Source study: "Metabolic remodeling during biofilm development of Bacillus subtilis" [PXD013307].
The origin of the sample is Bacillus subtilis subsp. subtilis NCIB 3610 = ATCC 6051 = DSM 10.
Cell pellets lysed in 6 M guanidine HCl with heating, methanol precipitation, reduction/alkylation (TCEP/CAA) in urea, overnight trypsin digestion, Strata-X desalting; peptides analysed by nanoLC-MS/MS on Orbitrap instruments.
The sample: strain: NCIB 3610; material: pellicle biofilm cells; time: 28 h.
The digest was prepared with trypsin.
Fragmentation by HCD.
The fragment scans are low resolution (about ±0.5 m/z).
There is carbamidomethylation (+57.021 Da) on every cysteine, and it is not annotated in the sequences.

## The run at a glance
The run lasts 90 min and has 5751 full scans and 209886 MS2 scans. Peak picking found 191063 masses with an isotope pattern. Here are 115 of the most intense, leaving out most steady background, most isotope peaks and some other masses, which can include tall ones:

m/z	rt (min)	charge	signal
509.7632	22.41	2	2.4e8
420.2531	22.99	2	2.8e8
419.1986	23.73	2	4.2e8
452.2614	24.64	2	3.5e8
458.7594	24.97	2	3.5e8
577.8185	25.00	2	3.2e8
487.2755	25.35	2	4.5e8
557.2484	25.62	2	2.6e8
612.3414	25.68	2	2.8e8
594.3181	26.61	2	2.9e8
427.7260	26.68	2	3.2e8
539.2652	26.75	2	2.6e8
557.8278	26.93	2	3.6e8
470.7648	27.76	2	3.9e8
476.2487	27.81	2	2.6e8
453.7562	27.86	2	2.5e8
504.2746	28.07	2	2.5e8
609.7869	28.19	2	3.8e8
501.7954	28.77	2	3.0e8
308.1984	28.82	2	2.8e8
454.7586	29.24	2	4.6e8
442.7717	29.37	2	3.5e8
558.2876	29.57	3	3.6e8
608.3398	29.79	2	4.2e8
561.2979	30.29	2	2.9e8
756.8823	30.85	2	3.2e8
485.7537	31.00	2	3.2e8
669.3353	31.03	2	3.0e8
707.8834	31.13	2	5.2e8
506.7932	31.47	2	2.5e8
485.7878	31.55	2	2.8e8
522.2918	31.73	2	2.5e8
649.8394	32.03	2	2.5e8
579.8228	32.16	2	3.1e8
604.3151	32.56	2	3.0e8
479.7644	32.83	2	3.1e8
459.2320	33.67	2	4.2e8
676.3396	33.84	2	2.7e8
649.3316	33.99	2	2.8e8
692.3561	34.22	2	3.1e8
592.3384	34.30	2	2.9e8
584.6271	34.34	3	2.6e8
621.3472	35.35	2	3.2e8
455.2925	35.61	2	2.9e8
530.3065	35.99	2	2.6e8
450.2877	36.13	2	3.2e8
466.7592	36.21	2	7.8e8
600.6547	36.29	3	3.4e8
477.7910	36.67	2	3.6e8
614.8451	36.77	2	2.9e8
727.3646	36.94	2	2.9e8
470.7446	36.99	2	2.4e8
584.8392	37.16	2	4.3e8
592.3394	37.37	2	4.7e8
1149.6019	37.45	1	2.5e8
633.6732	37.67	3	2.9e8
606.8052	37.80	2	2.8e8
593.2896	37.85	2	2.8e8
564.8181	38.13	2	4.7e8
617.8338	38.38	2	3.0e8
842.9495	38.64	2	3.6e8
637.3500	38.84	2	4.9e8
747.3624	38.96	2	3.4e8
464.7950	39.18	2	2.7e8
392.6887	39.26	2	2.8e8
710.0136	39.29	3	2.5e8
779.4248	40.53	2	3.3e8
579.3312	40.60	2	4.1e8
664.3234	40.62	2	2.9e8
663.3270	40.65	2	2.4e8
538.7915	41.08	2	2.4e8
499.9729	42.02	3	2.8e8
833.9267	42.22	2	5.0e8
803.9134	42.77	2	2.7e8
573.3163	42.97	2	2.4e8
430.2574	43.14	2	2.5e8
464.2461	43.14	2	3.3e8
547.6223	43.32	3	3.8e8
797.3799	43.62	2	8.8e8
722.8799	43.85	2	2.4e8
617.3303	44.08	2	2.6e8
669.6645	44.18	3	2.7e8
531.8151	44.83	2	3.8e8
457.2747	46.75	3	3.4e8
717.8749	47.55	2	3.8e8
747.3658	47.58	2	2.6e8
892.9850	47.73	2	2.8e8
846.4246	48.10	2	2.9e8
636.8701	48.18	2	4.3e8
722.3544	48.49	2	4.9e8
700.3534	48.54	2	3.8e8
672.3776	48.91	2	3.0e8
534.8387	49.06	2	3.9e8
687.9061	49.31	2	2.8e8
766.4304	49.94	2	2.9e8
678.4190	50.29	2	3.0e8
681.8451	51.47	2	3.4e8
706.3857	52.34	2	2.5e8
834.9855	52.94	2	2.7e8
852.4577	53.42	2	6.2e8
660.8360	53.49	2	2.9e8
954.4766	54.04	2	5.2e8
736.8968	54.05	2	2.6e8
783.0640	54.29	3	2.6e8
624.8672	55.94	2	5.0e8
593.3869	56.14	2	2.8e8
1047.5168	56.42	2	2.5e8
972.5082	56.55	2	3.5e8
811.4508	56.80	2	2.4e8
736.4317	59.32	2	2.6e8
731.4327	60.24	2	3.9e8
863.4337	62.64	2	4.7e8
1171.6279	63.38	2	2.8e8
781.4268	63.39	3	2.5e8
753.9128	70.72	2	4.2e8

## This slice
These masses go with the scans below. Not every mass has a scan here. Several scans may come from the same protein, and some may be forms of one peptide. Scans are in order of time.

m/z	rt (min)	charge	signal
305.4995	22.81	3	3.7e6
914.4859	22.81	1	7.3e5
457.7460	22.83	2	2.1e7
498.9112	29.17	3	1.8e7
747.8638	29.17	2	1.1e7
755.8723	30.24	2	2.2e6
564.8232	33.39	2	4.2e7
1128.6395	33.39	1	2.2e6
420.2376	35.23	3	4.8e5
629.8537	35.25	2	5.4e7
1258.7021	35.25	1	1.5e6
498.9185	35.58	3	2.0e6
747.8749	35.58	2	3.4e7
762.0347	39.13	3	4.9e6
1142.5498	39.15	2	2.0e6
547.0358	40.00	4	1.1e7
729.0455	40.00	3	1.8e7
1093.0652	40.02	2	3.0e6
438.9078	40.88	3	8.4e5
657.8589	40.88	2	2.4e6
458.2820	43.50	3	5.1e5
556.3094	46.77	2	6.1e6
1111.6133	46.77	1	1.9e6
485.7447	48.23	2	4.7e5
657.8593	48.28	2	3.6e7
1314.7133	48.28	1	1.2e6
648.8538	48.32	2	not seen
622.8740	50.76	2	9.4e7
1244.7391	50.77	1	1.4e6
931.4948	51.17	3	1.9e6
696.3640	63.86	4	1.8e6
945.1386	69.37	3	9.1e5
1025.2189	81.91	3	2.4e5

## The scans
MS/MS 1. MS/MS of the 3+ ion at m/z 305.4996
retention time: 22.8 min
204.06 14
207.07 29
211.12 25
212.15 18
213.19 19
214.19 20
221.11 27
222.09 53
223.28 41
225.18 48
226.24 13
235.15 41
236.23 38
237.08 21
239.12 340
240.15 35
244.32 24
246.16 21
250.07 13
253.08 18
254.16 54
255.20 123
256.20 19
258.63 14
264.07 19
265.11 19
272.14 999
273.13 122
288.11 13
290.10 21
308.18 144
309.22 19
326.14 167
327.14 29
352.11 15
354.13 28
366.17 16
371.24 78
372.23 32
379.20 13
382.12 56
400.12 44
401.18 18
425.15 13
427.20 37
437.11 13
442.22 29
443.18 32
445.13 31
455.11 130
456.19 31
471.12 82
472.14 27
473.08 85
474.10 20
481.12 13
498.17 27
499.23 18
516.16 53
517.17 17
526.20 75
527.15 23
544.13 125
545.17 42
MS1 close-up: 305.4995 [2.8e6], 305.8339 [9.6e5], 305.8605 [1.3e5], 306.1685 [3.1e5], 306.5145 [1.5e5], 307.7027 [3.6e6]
Explained peaks:
| m/z | ion |
|---|---|
| 272.14 | y2 |
| 371.24 | y3 |
| 442.22 | y4 |
| 239.12 | b2 |
| 326.14 | b3 |
| 473.08 | b4 |
| 544.13 | b5 |
| 254.16 | y2-H2O |
| 255.20 | y2-NH3 |
| 308.18 | b3-H2O |
| 455.11 | b4-H2O |
| 211.12 | a2 |
| 456.19 | b4-H2O M+1 |
| 474.10 | b4 M+1 |
| 545.17 | b5 M+1 |
Likeliest peptide: THSFAVPR
Certainty: 99%

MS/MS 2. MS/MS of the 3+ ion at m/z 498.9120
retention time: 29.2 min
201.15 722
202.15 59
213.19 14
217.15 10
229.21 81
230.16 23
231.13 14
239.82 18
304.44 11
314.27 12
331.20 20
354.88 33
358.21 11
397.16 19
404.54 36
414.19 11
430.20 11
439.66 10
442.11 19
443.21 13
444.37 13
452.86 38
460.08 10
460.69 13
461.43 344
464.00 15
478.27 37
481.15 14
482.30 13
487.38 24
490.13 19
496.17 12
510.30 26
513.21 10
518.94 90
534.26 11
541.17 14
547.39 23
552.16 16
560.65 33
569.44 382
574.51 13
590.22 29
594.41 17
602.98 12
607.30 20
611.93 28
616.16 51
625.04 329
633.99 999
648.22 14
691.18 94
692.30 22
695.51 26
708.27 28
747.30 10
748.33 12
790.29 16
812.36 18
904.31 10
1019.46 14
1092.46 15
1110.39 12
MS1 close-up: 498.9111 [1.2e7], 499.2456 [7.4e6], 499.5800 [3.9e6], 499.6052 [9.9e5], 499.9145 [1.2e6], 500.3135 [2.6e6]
Explained peaks:
| m/z | ion |
|---|---|
| 331.20 | y2 |
| 478.27 | y3 |
| 708.27 | y5 |
| 354.88 | y5(2+) |
| 404.54 | y6(2+) |
| 461.43 | y7(2+) |
| 518.94 | y8(2+) |
| 569.44 | y9(2+) |
| 633.99 | y10(2+) |
| 229.21 | b2 |
| 590.22 | y4-NH3 |
| 691.18 | y5-NH3 |
| 625.04 | y10-H2O(2+) |
| 201.15 | a2 |
| 692.30 | y5-NH3 M+1 |
Likeliest peptide: DIETDNVTEFRR
Certainty: 99%

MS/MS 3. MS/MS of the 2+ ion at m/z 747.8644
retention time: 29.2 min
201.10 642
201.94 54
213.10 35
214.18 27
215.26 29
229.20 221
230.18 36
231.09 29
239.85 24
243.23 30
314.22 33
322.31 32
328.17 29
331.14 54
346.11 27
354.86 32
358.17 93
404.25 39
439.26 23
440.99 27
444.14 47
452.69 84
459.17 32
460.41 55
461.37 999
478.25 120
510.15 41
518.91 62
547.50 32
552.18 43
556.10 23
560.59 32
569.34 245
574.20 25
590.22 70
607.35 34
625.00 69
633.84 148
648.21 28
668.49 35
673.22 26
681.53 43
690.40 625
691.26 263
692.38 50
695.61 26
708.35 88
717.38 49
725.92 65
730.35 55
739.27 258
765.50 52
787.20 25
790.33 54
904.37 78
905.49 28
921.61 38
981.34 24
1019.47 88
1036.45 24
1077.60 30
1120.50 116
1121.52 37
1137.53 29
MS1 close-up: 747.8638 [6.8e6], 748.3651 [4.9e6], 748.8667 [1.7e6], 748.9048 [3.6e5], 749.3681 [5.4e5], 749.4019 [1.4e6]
The same neutral mass as scan 2, at another charge and at about the same time. The peaks in common include scan 2's b2, y2, y3, y5, y6(2+), y7(2+), y9(2+) and y10(2+).
Explained peaks:
| m/z | ion |
|---|---|
| 331.14 | y2 |
| 478.25 | y3 |
| 607.35 | y4 |
| 708.35 | y5 |
| 404.25 | y6(2+) |
| 921.61 | y7 |
| 461.37 | y7(2+) |
| 1036.45 | y8 |
| 1137.53 | y9 |
| 569.34 | y9(2+) |
| 633.84 | y10(2+) |
| 690.40 | y11(2+) |
| 229.20 | b2 |
| 358.17 | b3 |
| 459.17 | b4 |
| 574.20 | b5 |
| 314.22 | y2-NH3 |
| 590.22 | y4-NH3 |
| 1019.47 | y8-NH3 |
| 1120.50 | y9-NH3 |
| 201.10 | a2 |
| 452.69 | y7-H2O(2+) or y7-NH3(2+) |
| 1121.52 | y9-NH3 M+1 |
Likeliest peptide: DIETDNVTEFRR
Certainty: 99%

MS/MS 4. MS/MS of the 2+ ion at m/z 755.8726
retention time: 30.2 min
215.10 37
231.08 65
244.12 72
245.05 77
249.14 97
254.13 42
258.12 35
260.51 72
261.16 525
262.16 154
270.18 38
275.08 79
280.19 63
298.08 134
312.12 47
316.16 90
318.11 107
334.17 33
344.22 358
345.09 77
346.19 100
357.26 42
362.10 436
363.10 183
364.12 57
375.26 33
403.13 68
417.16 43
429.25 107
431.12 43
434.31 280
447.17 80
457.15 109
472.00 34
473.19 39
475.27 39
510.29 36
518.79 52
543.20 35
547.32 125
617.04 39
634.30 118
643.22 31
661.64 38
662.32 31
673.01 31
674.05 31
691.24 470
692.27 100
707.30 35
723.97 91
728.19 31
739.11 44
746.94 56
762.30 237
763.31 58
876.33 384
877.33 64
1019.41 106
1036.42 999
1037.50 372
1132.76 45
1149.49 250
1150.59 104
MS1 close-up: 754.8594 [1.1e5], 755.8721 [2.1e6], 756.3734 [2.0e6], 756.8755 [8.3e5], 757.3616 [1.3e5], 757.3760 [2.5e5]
Explained peaks:
| m/z | ion |
|---|---|
| 434.31 | y4 |
| 547.32 | y5 |
| 634.30 | y6 |
| 691.24 | y7 |
| 762.30 | y8 |
| 876.33 | y9 |
| 1036.42 | y10 |
| 518.79 | y10(2+) |
| 1149.49 | y11 |
| 261.16 | b2 |
| 362.10 | b3 |
| 475.27 | b4 |
| 245.05 | y2-NH3 |
| 417.16 | y4-NH3 |
| 1019.41 | y10-NH3 |
| 344.22 | b3-H2O |
| 457.15 | b4-H2O |
| 334.17 | a3 |
| 447.17 | a4 |
| 346.19 | y7(2+) or y3-NH3 |
| 746.94 | precursor-H2O(2+) |
| 692.27 | y7 M+1 |
| 763.31 | y8 M+1 |
| 1037.50 | y10 M+1 |
| 1150.59 | y11 M+1 |
Likeliest peptide: IM[Oxidation]TICNAGSIATSR
Certainty: 99%

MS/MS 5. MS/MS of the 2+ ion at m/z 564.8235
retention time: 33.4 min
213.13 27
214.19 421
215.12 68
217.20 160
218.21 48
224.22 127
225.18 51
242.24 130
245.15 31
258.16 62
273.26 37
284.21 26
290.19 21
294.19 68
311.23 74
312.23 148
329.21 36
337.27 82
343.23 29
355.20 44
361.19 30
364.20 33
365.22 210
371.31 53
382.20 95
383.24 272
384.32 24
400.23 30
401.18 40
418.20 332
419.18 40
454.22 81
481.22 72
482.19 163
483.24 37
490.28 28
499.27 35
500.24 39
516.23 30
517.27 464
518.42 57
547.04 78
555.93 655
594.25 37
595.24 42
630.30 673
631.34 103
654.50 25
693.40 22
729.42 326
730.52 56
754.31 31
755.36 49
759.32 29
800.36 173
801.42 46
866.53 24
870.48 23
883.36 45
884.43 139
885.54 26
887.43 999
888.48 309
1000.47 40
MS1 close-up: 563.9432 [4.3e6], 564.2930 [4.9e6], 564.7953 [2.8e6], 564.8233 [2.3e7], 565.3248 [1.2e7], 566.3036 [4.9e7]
Explained peaks:
| m/z | ion |
|---|---|
| 290.19 | y2 |
| 361.19 | y3 |
| 418.20 | y4 |
| 517.27 | y5 |
| 630.30 | y6 |
| 729.42 | y7 |
| 365.22 | y7(2+) |
| 800.36 | y8 |
| 887.43 | y9 |
| 1000.47 | y10 |
| 242.24 | b2 |
| 329.21 | b3 |
| 343.23 | y3-H2O |
| 500.24 | y5-NH3 |
| 870.48 | y9-NH3 |
| 224.22 | b2-H2O |
| 311.23 | b3-H2O |
| 312.23 | b3-NH3 |
| 382.20 | b4-H2O |
| 383.24 | b4-NH3 |
| 481.22 | b5-H2O |
| 482.19 | b5-NH3 |
| 693.40 | b7-H2O |
| 214.19 | a2 |
| 555.93 | precursor-H2O(2+) |
| 384.32 | b4-NH3 M+1 |
| 419.18 | y4 M+1 |
| 483.24 | b5-NH3 M+1 |
| 518.42 | y5 M+1 |
| 631.34 | y6 M+1 |
| 730.52 | y7 M+1 |
| 801.42 | y8 M+1 |
| 888.48 | y9 M+1 |
Likeliest peptide: QISAVIVGADR
Certainty: 99%

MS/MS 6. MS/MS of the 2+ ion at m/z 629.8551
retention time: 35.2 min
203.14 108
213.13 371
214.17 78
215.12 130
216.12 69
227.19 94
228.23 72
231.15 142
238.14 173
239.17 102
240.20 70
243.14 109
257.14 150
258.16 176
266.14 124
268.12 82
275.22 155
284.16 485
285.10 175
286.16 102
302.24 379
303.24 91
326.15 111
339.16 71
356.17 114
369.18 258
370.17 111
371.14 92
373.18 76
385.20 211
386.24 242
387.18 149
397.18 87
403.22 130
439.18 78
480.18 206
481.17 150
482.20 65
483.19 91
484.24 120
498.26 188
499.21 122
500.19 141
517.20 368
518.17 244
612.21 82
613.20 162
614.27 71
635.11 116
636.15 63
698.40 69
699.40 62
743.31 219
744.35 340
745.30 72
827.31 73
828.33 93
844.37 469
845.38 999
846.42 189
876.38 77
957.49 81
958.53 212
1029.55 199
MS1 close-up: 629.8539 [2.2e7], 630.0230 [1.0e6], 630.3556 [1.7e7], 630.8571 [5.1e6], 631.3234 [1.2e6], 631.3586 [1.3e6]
Explained peaks:
| m/z | ion |
|---|---|
| 275.22 | y2 |
| 403.22 | y3 |
| 517.20 | y4 |
| 743.31 | y6 |
| 844.37 | y7 |
| 957.49 | y8 |
| 231.15 | b2 |
| 302.24 | b3 |
| 257.14 | y2-H2O |
| 258.16 | y2-NH3 |
| 385.20 | y3-H2O |
| 386.24 | y3-NH3 |
| 500.19 | y4-NH3 |
| 827.31 | y7-NH3 |
| 213.13 | b2-H2O |
| 284.16 | b3-H2O |
| 397.18 | b4-H2O |
| 498.26 | b5-H2O |
| 203.14 | a2 |
Likeliest peptide: ETAITILNQQK
Certainty: 99%

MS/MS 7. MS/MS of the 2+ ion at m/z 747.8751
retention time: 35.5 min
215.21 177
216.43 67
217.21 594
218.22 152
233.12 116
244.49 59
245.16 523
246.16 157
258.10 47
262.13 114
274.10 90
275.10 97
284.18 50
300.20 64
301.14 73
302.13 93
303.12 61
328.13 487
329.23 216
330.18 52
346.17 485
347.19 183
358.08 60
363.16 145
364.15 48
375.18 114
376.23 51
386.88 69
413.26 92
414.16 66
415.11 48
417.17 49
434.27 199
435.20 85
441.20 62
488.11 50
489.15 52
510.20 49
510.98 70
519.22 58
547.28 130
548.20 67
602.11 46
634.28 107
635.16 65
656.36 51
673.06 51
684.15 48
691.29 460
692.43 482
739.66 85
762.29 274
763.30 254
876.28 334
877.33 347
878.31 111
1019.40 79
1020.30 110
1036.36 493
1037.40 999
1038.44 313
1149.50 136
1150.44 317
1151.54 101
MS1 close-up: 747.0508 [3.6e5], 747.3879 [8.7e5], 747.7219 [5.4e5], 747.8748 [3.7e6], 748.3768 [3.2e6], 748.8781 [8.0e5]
Against scan 4, the neutral mass is about 16.00 Da lighter. The peaks in common include scan 4's y4, y5, y6, y7, y8, y9, y10 and y11. Moved by the same mass: scan 4's b2 to 245.16, b3 to 346.17.
Explained peaks:
| m/z | ion |
|---|---|
| 262.13 | y2 |
| 363.16 | y3 |
| 434.27 | y4 |
| 547.28 | y5 |
| 634.28 | y6 |
| 691.29 | y7 |
| 762.29 | y8 |
| 876.28 | y9 |
| 1036.36 | y10 |
| 1149.50 | y11 |
| 245.16 | b2 |
| 346.17 | b3 |
| 417.17 | y4-NH3 |
| 1019.40 | y10-NH3 |
| 328.13 | b3-H2O |
| 441.20 | b4-H2O |
| 217.21 | a2 |
| 739.66 | precursor-NH3(2+) |
| 364.15 | y3 M+1 |
Likeliest peptide: IMTICNAGSIATSR
Certainty: 99%

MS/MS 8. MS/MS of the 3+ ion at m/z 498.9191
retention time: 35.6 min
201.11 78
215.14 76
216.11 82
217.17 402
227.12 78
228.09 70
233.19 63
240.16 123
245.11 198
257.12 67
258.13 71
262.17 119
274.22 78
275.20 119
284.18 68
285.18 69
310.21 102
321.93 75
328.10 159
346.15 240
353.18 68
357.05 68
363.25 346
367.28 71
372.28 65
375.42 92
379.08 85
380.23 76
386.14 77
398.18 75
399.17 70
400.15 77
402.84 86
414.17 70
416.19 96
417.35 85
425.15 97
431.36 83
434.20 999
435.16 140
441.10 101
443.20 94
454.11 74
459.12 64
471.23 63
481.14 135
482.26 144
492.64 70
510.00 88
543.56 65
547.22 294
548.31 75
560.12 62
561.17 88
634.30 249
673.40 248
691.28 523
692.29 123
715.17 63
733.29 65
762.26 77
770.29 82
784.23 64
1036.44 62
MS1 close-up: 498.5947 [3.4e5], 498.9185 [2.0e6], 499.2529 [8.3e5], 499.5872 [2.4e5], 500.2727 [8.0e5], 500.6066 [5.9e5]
Same neutral mass as scan 7, in a different charge state and at about the same time. The peaks in common include that scan's b2, y2, y3, y4, y5, y6 and y10.
Explained peaks:
| m/z | ion |
|---|---|
| 262.17 | y2 |
| 363.25 | y3 |
| 434.20 | y4 |
| 547.22 | y5 |
| 274.22 | y5(2+) |
| 634.30 | y6 |
| 1036.44 | y10 |
| 245.11 | b2 |
| 459.12 | b4 |
| 310.21 | b5(2+) |
| 733.29 | b6 |
| 402.84 | b7(2+) |
| 431.36 | b8(2+) |
| 416.19 | y4-H2O |
| 227.12 | b2-H2O |
| 328.10 | b3-H2O |
| 217.17 | a2 |
| 346.15 | b3 or y7(2+) |
| 691.28 | y13(2+) or y7 |
| 435.16 | y4 M+1 |
| 548.31 | y5 M+1 |
Likeliest peptide: IMTICNAGSIATSR
Certainty: 99%

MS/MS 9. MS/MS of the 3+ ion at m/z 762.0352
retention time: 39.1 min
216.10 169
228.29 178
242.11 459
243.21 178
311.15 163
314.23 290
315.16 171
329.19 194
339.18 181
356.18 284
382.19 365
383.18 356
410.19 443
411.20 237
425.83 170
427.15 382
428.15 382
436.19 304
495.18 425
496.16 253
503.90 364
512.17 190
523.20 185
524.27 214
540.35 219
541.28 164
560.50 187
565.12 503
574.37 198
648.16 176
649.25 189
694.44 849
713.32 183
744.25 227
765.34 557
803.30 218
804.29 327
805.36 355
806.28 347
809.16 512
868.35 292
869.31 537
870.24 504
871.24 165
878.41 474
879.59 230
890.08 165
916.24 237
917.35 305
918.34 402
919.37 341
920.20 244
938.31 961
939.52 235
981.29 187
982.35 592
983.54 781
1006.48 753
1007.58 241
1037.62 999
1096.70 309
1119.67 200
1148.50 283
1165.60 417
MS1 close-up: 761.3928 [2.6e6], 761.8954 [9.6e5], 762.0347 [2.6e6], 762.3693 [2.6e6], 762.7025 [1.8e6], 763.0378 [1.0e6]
Explained peaks:
| m/z | ion |
|---|---|
| 436.19 | y3 |
| 565.12 | y4 |
| 809.16 | y6 |
| 938.31 | y7 |
| 1037.62 | y8 |
| 1165.60 | y9 |
| 216.10 | b2 |
| 329.19 | b3 |
| 428.15 | b4 |
| 765.34 | b7 |
| 878.41 | b8 |
| 1006.48 | b9 |
| 503.90 | b9(2+) |
| 1119.67 | b10 |
| 560.50 | b10(2+) |
| 574.37 | y9-H2O(2+) |
| 311.15 | b3-H2O |
| 410.19 | b4-H2O |
| 694.44 | b6 or y5 |
| 879.59 | b8 M+1 |
| 1007.58 | b9 M+1 |
Likeliest peptide: TNLVHEAIQIQVEDEETCR
Certainty: 99%

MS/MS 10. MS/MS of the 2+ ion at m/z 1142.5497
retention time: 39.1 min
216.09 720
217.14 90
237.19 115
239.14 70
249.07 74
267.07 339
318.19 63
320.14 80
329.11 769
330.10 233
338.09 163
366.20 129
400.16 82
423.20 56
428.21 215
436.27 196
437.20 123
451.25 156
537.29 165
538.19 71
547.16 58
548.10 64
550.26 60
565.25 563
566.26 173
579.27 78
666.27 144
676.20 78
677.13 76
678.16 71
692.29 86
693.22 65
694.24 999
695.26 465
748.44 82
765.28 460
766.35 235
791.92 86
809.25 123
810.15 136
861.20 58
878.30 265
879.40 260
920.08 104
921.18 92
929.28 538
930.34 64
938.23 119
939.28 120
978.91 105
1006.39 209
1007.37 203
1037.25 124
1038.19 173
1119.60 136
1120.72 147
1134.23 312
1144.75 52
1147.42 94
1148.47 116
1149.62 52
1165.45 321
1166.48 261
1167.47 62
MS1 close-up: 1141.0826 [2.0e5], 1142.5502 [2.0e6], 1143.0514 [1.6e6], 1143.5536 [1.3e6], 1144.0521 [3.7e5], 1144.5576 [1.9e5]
Same neutral mass as scan 9, at another charge and at about the same time. The peaks in common include scan 9's b8, b9, b10, y3, y6, y7, y8 and y9.
Explained peaks:
| m/z | ion |
|---|---|
| 436.27 | y3 |
| 809.25 | y6 |
| 938.23 | y7 |
| 1037.25 | y8 |
| 1165.45 | y9 |
| 929.28 | y15(2+) |
| 216.09 | b2 |
| 329.11 | b3 |
| 428.21 | b4 |
| 765.28 | b7 |
| 878.30 | b8 |
| 1006.39 | b9 |
| 1119.60 | b10 |
| 318.19 | y2-NH3 |
| 1147.42 | y9-H2O |
| 1148.47 | y9-NH3 |
| 748.44 | b7-NH3 |
| 400.16 | a4 |
| 537.29 | a5 |
| 666.27 | a6 |
| 565.25 | y4 or b5 |
| 694.24 | y5 or b6 |
| 766.35 | b7 M+1 |
| 1149.62 | y9-NH3 M+1 |
| 1166.48 | y9 M+1 |
Likeliest peptide: TNLVHEAIQIQVEDEETCR
Certainty: 99%

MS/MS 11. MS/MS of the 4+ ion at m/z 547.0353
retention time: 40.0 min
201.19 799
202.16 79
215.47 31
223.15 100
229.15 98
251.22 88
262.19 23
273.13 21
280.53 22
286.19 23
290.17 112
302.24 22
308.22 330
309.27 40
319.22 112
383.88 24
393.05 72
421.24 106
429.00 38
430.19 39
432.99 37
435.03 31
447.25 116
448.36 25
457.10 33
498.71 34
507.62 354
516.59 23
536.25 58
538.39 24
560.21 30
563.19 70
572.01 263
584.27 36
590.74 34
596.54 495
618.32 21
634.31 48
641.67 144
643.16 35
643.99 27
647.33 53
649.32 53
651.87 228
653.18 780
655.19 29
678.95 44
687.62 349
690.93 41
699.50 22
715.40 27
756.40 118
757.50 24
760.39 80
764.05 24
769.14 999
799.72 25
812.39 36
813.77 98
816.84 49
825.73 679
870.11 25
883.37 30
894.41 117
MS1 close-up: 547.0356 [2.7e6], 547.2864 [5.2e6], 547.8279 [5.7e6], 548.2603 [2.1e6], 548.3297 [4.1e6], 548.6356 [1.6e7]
Explained peaks:
| m/z | ion |
|---|---|
| 262.19 | y2 |
| 319.22 | y3 |
| 447.25 | y4 |
| 560.21 | y5 |
| 756.40 | y7 |
| 507.62 | y9(2+) |
| 572.01 | y10(2+) |
| 651.87 | y11(2+) |
| 687.62 | y12(2+) |
| 769.14 | y13(2+) |
| 825.73 | y14(2+) |
| 596.54 | y15(3+) |
| 653.18 | y17(3+) |
| 229.15 | b2 |
| 286.19 | b3 |
| 536.25 | b5 |
| 649.32 | b6 |
| 812.39 | b7 |
| 883.37 | b8 |
| 715.40 | b12(2+) |
| 764.05 | b13(2+) |
| 813.77 | b14(2+) |
| 870.11 | b15(2+) |
| 201.19 | a2 |
| 894.41 | y15(2+) or y8-H2O |
| 448.36 | y4 M+1 |
| 757.50 | y7 M+1 |
Likeliest peptide: DLGLHIYACETRPVLQGSR
Certainty: 99%

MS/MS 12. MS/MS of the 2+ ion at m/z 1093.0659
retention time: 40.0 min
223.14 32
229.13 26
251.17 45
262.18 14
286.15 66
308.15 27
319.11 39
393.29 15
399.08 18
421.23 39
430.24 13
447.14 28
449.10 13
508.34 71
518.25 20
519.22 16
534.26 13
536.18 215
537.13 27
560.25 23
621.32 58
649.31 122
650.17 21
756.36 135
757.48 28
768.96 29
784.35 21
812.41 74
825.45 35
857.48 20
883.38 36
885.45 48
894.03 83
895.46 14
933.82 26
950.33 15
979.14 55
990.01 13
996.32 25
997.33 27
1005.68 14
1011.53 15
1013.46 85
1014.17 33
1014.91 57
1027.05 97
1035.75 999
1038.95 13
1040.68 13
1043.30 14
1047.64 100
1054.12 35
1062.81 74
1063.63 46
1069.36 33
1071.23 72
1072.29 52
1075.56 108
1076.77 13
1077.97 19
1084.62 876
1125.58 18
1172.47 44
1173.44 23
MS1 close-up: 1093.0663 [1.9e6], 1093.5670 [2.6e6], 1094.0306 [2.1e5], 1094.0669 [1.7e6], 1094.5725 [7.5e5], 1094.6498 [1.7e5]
The same neutral mass as scan 11, in a different charge state and at about the same time. Shared peaks include scan 11's b7, b8, y3, y4, y5, y7, y13(2+) and y14(2+).
Explained peaks:
| m/z | ion |
|---|---|
| 319.11 | y3 |
| 447.14 | y4 |
| 560.25 | y5 |
| 756.36 | y7 |
| 1013.46 | y9 |
| 768.96 | y13(2+) |
| 825.45 | y14(2+) |
| 894.03 | y15(2+) |
| 979.14 | y17(2+) |
| 1035.75 | y18(2+) |
| 229.13 | b2 |
| 286.15 | b3 |
| 536.18 | b5 |
| 649.31 | b6 |
| 812.41 | b7 |
| 883.38 | b8 |
| 1172.47 | b10 |
| 518.25 | b5-H2O |
| 508.34 | a5 |
| 621.32 | a6 |
| 784.35 | a7 |
| 537.13 | b5 M+1 |
| 650.17 | b6 M+1 |
| 757.48 | y7 M+1 |
| 1173.44 | b10 M+1 |
Likeliest peptide: DLGLHIYACETRPVLQGSR
Certainty: 99%

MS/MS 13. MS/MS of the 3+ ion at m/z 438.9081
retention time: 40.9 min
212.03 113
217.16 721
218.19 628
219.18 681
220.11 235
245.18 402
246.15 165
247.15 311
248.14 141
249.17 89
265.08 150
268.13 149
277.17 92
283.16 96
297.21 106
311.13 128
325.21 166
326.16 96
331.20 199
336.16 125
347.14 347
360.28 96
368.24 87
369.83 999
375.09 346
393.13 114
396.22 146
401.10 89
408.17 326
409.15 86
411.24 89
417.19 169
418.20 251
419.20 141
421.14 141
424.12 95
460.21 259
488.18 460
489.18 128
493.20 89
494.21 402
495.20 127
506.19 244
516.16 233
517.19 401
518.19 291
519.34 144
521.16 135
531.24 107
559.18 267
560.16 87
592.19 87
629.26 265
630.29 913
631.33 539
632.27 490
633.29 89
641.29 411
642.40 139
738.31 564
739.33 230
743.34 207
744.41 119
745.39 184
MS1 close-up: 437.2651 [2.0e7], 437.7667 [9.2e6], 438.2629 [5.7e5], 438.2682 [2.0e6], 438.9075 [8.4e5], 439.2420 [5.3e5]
Explained peaks:
| m/z | ion |
|---|---|
| 331.20 | y3 |
| 494.21 | y4 |
| 641.29 | y5 |
| 738.31 | y6 |
| 369.83 | y6(2+) |
| 393.13 | b4 |
| 506.19 | b5 |
| 411.24 | b8(2+) |
| 375.09 | b4-H2O |
| 495.20 | y4 M+1 |
| 642.40 | y5 M+1 |
| 739.33 | y6 M+1 |
Likeliest peptide: YGTALAPFYLAK
Certainty: 99%

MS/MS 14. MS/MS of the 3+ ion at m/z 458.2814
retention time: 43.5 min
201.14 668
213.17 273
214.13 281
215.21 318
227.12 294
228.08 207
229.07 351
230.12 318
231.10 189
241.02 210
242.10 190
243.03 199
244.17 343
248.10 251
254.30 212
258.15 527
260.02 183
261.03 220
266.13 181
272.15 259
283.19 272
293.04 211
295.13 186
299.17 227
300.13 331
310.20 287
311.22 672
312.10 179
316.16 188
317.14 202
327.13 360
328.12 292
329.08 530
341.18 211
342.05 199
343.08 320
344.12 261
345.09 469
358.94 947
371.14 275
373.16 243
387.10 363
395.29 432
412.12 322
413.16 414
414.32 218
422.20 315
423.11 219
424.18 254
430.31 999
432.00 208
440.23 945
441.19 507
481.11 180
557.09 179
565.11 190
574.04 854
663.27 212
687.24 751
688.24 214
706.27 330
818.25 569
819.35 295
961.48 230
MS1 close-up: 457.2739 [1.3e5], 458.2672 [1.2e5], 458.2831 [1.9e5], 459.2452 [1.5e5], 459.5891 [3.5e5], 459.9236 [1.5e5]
Explained peaks:
| m/z | ion |
|---|---|
| 422.20 | y3 |
| 663.27 | y5 |
| 424.18 | y7(2+) |
| 961.48 | y8 |
| 574.04 | y10(2+) |
| 227.12 | b2 |
| 412.12 | b4 |
| 299.17 | b6(2+) |
| 266.13 | b3-H2O |
Likeliest peptide: LIGQNALQLFKK
Certainty: 40%

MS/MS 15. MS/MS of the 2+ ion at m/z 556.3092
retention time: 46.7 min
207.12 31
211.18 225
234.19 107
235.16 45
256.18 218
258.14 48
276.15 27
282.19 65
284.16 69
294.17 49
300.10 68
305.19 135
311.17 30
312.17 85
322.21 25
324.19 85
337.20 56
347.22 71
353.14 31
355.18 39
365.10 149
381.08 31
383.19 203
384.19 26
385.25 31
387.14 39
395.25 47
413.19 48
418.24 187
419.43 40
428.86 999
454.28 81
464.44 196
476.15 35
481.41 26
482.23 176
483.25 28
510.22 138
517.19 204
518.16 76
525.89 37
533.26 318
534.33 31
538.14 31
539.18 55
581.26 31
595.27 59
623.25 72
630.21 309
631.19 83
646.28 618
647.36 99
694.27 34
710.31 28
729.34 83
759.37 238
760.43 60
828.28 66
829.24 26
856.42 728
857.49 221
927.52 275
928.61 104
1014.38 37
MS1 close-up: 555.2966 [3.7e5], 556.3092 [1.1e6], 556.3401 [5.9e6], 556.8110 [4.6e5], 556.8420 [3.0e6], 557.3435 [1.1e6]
Relative to scan 5, this peptide measures about 17.03 Da lighter. The peaks in common include that scan's y4, y5, y6 and y7. Moved by the same mass: that scan's b3 to 312.17.
Explained peaks:
| m/z | ion |
|---|---|
| 418.24 | y4 |
| 517.19 | y5 |
| 630.21 | y6 |
| 729.34 | y7 |
| 312.17 | b3 |
| 383.19 | b4 |
| 482.23 | b5 |
| 595.27 | b6 |
| 694.27 | b7 |
| 207.12 | b2-H2O |
| 294.17 | b3-H2O |
| 284.16 | a3 |
| 355.18 | a4 |
| 454.28 | a5 |
| 365.10 | b4-H2O or y7(2+) |
| 384.19 | b4 M+1 |
| 419.43 | y4 M+1 |
| 483.25 | b5 M+1 |
| 518.16 | y5 M+1 |
| 631.19 | y6 M+1 |
Likeliest peptide: [Gln->pyro-Glu]-QISAVIVGADR
Certainty: 99%

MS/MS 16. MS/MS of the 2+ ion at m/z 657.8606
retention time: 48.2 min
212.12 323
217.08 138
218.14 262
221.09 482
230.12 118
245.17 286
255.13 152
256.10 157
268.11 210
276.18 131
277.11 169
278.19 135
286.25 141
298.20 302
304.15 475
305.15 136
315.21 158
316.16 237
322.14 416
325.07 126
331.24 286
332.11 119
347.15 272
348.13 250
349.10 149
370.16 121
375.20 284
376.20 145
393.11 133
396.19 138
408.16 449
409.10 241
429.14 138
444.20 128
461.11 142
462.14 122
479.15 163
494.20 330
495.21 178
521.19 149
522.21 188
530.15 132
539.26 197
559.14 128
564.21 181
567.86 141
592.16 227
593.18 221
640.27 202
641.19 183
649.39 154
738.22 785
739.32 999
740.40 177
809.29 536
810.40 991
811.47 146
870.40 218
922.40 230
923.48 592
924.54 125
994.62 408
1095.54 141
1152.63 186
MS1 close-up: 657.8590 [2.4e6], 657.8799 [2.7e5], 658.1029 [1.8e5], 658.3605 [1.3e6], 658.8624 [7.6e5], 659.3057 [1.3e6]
Same neutral mass as scan 13, in a different charge state, but 7 min later. Shared peaks include that scan's b4, y3, y4 and y6.
Explained peaks:
| m/z | ion |
|---|---|
| 218.14 | y2 |
| 331.24 | y3 |
| 494.20 | y4 |
| 738.22 | y6 |
| 809.29 | y7 |
| 922.40 | y8 |
| 221.09 | b2 |
| 322.14 | b3 |
| 393.11 | b4 |
| 304.15 | b3-H2O |
| 375.20 | b4-H2O |
| 559.14 | b6-H2O |
Likeliest peptide: YGTALAPFYLAK
Certainty: 99%

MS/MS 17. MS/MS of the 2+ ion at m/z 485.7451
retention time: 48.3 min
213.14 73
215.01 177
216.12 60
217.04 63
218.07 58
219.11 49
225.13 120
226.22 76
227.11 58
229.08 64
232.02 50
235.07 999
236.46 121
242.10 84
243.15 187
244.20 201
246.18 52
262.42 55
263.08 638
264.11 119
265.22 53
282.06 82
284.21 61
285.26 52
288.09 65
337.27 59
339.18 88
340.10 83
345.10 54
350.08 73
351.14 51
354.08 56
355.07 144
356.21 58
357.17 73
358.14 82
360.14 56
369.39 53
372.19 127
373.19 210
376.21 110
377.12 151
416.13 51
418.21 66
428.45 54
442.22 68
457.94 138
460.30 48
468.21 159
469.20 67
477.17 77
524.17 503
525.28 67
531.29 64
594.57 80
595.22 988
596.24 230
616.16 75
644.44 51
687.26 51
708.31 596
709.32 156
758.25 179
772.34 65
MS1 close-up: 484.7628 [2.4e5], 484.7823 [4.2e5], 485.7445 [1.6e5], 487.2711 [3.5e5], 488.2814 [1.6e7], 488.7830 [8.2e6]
Explained peaks: no ion series assigned
Likeliest peptide: unassigned

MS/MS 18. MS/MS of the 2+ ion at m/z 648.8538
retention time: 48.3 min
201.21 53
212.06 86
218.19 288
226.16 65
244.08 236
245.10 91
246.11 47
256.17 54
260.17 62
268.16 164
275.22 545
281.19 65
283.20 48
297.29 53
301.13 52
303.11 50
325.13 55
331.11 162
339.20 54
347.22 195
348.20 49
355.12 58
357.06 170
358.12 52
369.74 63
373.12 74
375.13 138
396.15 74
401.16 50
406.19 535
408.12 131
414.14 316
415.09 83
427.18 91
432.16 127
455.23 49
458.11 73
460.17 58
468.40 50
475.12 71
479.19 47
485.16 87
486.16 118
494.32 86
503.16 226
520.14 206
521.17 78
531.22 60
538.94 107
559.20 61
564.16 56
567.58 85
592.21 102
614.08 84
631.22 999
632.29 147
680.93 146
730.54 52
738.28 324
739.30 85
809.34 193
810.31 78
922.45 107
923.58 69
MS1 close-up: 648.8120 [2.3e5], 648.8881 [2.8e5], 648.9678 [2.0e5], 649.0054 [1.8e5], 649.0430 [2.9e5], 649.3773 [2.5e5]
Compared with scan 13, the neutral mass is about 18.01 Da lighter. Recurring here: that scan's y3, y4, y6 and y6(2+). Shifted by that mass: that scan's b4 to 375.13.
Explained peaks:
| m/z | ion |
|---|---|
| 218.19 | y2 |
| 331.11 | y3 |
| 494.32 | y4 |
| 738.28 | y6 |
| 369.74 | y6(2+) |
| 809.34 | y7 |
| 922.45 | y8 |
| 538.94 | y10(2+) |
| 375.13 | b4 |
| 559.20 | b6 |
| 357.06 | b4-H2O |
| 460.17 | a5 |
| 531.22 | a6 |
| 358.12 | b4-H2O M+1 |
| 739.30 | y6 M+1 |
| 810.31 | y7 M+1 |
| 923.58 | y8 M+1 |
Likeliest peptide: YGT[Dehydrated]ALAPFYLAK
Certainty: 85%

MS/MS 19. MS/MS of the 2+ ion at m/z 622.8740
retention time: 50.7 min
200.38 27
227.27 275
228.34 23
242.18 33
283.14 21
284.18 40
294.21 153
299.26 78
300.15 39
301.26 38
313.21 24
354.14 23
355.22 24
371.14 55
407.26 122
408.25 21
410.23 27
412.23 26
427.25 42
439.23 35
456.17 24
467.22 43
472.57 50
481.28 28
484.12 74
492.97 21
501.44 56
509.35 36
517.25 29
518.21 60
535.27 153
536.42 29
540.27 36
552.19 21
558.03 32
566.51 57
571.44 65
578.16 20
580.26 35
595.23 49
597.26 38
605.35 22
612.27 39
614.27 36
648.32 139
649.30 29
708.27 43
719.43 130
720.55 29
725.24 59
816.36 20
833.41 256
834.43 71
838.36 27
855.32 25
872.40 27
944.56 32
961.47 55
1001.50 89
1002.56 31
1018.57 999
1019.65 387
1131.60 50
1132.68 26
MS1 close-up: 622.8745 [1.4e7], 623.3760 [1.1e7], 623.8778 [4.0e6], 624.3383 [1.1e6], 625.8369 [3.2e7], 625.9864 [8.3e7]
Explained peaks:
| m/z | ion |
|---|---|
| 294.21 | y2 |
| 407.26 | y3 |
| 535.27 | y4 |
| 648.32 | y5 |
| 719.43 | y6 |
| 833.41 | y7 |
| 961.47 | y8 |
| 481.28 | y8(2+) |
| 1018.57 | y9 |
| 1131.60 | y10 |
| 227.27 | b2 |
| 284.18 | b3 |
| 412.23 | b4 |
| 597.26 | b6 |
| 838.36 | b8 |
| 517.25 | y4-H2O |
| 944.56 | y8-NH3 |
| 1001.50 | y9-NH3 |
| 580.26 | b6-NH3 |
| 408.25 | y3 M+1 |
| 536.42 | y4 M+1 |
| 649.30 | y5 M+1 |
| 720.55 | y6 M+1 |
| 834.43 | y7 M+1 |
| 1002.56 | y9-NH3 M+1 |
| 1019.65 | y9 M+1 |
| 1132.68 | y10 M+1 |
Likeliest peptide: LIGQNALQLFK
Certainty: 99%

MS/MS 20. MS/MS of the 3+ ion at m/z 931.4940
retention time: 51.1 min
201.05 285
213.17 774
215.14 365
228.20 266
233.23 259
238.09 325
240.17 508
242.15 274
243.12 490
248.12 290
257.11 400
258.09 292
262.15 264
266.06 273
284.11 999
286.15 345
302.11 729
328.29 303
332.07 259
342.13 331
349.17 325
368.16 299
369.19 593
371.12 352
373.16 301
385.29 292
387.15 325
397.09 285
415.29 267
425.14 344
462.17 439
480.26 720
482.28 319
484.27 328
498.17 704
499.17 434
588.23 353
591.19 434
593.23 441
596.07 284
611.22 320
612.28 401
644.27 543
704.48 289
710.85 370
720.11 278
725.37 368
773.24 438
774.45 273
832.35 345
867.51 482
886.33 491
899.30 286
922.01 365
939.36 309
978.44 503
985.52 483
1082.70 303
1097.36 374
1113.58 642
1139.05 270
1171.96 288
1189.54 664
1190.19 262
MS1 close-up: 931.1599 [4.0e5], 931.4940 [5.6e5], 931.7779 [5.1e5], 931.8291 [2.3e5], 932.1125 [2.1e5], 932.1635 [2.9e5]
Explained peaks:
| m/z | ion |
|---|---|
| 248.12 | y2 |
| 349.17 | y3 |
| 462.17 | y4 |
| 591.19 | y5 |
| 704.48 | y6 |
| 867.51 | y7 |
| 1097.36 | y9 |
| 720.11 | y12(2+) |
| 1139.05 | y19(2+) |
| 1189.54 | y20(2+) |
| 302.11 | b3 |
| 415.29 | b4 |
| 332.07 | y3-NH3 |
| 397.09 | b4-H2O |
Likeliest peptide: ETAITILNQQKLPDETEYLELTTK isolated at M+1
Certainty: 40%
Lower-ranked matches: ETAITILN[Deamidated]QQKLPDETEYLELTTK (confidence 20%); ETAITILNQ[Deamidated]QKLPDETEYLELTTK (confidence 15%); ETAITILNQQ[Deamidated]KLPDETEYLELTTK (confidence 15%)

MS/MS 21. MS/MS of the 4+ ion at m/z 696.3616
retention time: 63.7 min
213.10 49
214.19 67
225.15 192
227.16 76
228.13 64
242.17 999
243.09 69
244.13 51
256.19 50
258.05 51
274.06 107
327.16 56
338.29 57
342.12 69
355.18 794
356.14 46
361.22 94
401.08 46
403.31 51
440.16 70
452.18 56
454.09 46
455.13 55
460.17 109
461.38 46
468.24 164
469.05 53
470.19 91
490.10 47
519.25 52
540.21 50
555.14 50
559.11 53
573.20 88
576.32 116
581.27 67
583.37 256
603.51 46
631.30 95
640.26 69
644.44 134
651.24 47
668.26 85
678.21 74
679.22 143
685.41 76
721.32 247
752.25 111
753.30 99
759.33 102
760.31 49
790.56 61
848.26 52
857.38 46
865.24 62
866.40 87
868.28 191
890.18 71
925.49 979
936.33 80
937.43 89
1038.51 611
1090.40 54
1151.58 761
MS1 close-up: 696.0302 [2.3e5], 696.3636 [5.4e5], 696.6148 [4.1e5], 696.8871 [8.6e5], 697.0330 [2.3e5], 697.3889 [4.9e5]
Explained peaks:
| m/z | ion |
|---|---|
| 361.22 | y3 |
| 460.17 | y4 |
| 573.20 | y5 |
| 644.44 | y6 |
| 759.33 | y7 |
| 790.56 | y14(2+) |
| 455.13 | b4 |
| 848.26 | b7 |
| 1090.40 | b9 |
| 242.17 | y2-H2O |
| 760.31 | y7 M+1 |
Likeliest peptide: LPDETEYLELTTKEDVFDAIVTLK
Certainty: 90%

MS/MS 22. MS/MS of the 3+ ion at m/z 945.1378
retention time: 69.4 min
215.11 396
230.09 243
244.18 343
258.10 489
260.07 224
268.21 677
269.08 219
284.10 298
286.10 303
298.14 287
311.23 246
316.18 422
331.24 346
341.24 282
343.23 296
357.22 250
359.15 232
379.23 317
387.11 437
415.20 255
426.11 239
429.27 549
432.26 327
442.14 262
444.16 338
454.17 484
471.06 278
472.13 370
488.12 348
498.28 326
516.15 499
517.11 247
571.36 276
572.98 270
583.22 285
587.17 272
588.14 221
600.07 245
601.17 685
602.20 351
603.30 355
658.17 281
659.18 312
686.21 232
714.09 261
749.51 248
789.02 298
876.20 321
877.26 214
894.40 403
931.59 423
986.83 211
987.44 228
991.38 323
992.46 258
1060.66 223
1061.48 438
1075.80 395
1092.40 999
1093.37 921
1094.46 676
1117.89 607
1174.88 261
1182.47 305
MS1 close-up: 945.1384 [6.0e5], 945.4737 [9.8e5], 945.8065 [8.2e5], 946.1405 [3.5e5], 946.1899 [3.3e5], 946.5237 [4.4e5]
Explained peaks:
| m/z | ion |
|---|---|
| 379.23 | y3 |
| 516.15 | y4 |
| 587.17 | y5 |
| 658.17 | y6 |
| 876.20 | y8 |
| 991.38 | y9 |
| 1092.40 | y10 |
| 603.30 | y11(2+) |
| 1060.66 | y20(2+) |
| 215.11 | b2 |
| 286.10 | b3 |
| 472.13 | b4 |
| 601.17 | b5 |
| 260.07 | y2-H2O |
| 454.17 | b4-H2O |
| 583.22 | b5-H2O |
| 1182.47 | b11-H2O |
| 749.51 | b14-H2O(2+) |
| 258.10 | a3 |
| 602.20 | b5 M+1 |
| 877.26 | y8 M+1 |
| 992.46 | y9 M+1 |
Likeliest peptide: LTAWELMQGGIDVTLITDSMAAHTMK
Certainty: 99%

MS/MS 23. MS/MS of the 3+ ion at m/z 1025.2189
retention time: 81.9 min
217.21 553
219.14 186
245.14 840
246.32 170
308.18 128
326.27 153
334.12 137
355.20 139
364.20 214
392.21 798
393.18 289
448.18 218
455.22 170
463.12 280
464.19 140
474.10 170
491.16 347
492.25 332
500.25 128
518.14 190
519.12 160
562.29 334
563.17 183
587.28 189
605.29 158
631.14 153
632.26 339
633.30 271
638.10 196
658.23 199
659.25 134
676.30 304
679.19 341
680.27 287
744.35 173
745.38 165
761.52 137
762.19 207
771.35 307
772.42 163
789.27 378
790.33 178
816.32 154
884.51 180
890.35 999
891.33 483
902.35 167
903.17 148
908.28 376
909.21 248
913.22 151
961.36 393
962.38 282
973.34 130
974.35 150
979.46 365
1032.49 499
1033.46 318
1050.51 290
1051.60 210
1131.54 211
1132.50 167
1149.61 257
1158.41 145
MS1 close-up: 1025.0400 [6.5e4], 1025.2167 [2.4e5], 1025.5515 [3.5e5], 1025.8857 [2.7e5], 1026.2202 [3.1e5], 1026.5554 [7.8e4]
Explained peaks:
| m/z | ion |
|---|---|
| 908.28 | y8 |
| 979.46 | y9 |
| 1050.51 | y10 |
| 1149.61 | y11 |
| 771.35 | y14(2+) |
| 605.29 | b6 |
| 676.30 | b7 |
| 789.27 | b8 |
| 902.35 | b9 |
| 1032.49 | y10-H2O |
| 1131.54 | y11-H2O |
| 587.28 | b6-H2O |
| 658.23 | b7-H2O |
| 884.51 | b9-H2O |
| 790.33 | b8 M+1 |
| 909.21 | y8 M+1 |
| 1033.46 | y10-H2O M+1 |
| 1051.60 | y10 M+1 |
Likeliest peptide: IGTYGLAILANAFDIPFFVAAPLSTFDTK
Certainty: 90%

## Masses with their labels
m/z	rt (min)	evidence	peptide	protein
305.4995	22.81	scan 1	THSFAVPR	mtnA
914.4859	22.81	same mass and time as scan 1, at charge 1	THSFAVPR	mtnA
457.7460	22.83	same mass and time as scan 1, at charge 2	THSFAVPR	mtnA
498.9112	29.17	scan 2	DIETDNVTEFRR	mtnA
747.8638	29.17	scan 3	DIETDNVTEFRR	mtnA
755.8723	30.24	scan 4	IM[Oxidation]TICNAGSIATSR	mtnA
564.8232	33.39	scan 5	QISAVIVGADR	mtnA
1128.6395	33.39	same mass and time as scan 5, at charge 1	QISAVIVGADR	mtnA
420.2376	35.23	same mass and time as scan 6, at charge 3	ETAITILNQQK	mtnA
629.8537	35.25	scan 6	ETAITILNQQK	mtnA
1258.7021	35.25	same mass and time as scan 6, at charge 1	ETAITILNQQK	mtnA
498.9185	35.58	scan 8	IMTICNAGSIATSR	mtnA
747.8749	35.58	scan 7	IMTICNAGSIATSR	mtnA
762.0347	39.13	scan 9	TNLVHEAIQIQVEDEETCR	mtnA
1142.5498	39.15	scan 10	TNLVHEAIQIQVEDEETCR	mtnA
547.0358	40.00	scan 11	DLGLHIYACETRPVLQGSR	mtnA
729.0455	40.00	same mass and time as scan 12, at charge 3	DLGLHIYACETRPVLQGSR	mtnA
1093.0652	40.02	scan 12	DLGLHIYACETRPVLQGSR	mtnA
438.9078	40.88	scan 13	YGTALAPFYLAK	mtnA
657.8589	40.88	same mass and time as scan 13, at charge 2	YGTALAPFYLAK	mtnA
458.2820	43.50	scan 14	LIGQNALQLFKK (only a guess)	mtnA, if the peptide is right
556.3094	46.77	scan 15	[Gln->pyro-Glu]-QISAVIVGADR	mtnA
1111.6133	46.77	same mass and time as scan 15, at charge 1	[Gln->pyro-Glu]-QISAVIVGADR	mtnA
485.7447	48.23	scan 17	unknown	-
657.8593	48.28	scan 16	YGTALAPFYLAK	mtnA
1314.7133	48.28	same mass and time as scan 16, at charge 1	YGTALAPFYLAK	mtnA
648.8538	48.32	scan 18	YGT[Dehydrated]ALAPFYLAK	mtnA
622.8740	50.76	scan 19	LIGQNALQLFK	mtnA
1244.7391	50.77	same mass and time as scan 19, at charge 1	LIGQNALQLFK	mtnA
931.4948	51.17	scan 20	ETAITILNQQKLPDETEYLELTTK isolated at M+1 (modification uncertain)	mtnA
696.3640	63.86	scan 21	LPDETEYLELTTKEDVFDAIVTLK	mtnA
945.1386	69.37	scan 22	LTAWELMQGGIDVTLITDSMAAHTMK	mtnA
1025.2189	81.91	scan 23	IGTYGLAILANAFDIPFFVAAPLSTFDTK	mtnA

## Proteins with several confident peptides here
- Scans 1, 2, 3, 4, 5, 6, 7, 8, 9, 10, 11, 12, 13, 15, 16, 18, 19, 20, 21, 22 and 23: 13 peptides of Methylthioribose-1-phosphate isomerase (mtnA, O31662). These scans cover residues 2-9, 15-49, 70-81, 122-151, 156-181, 184-228, 231-241 and 252-280 of its 353 residues. Scan 14 may belong here too.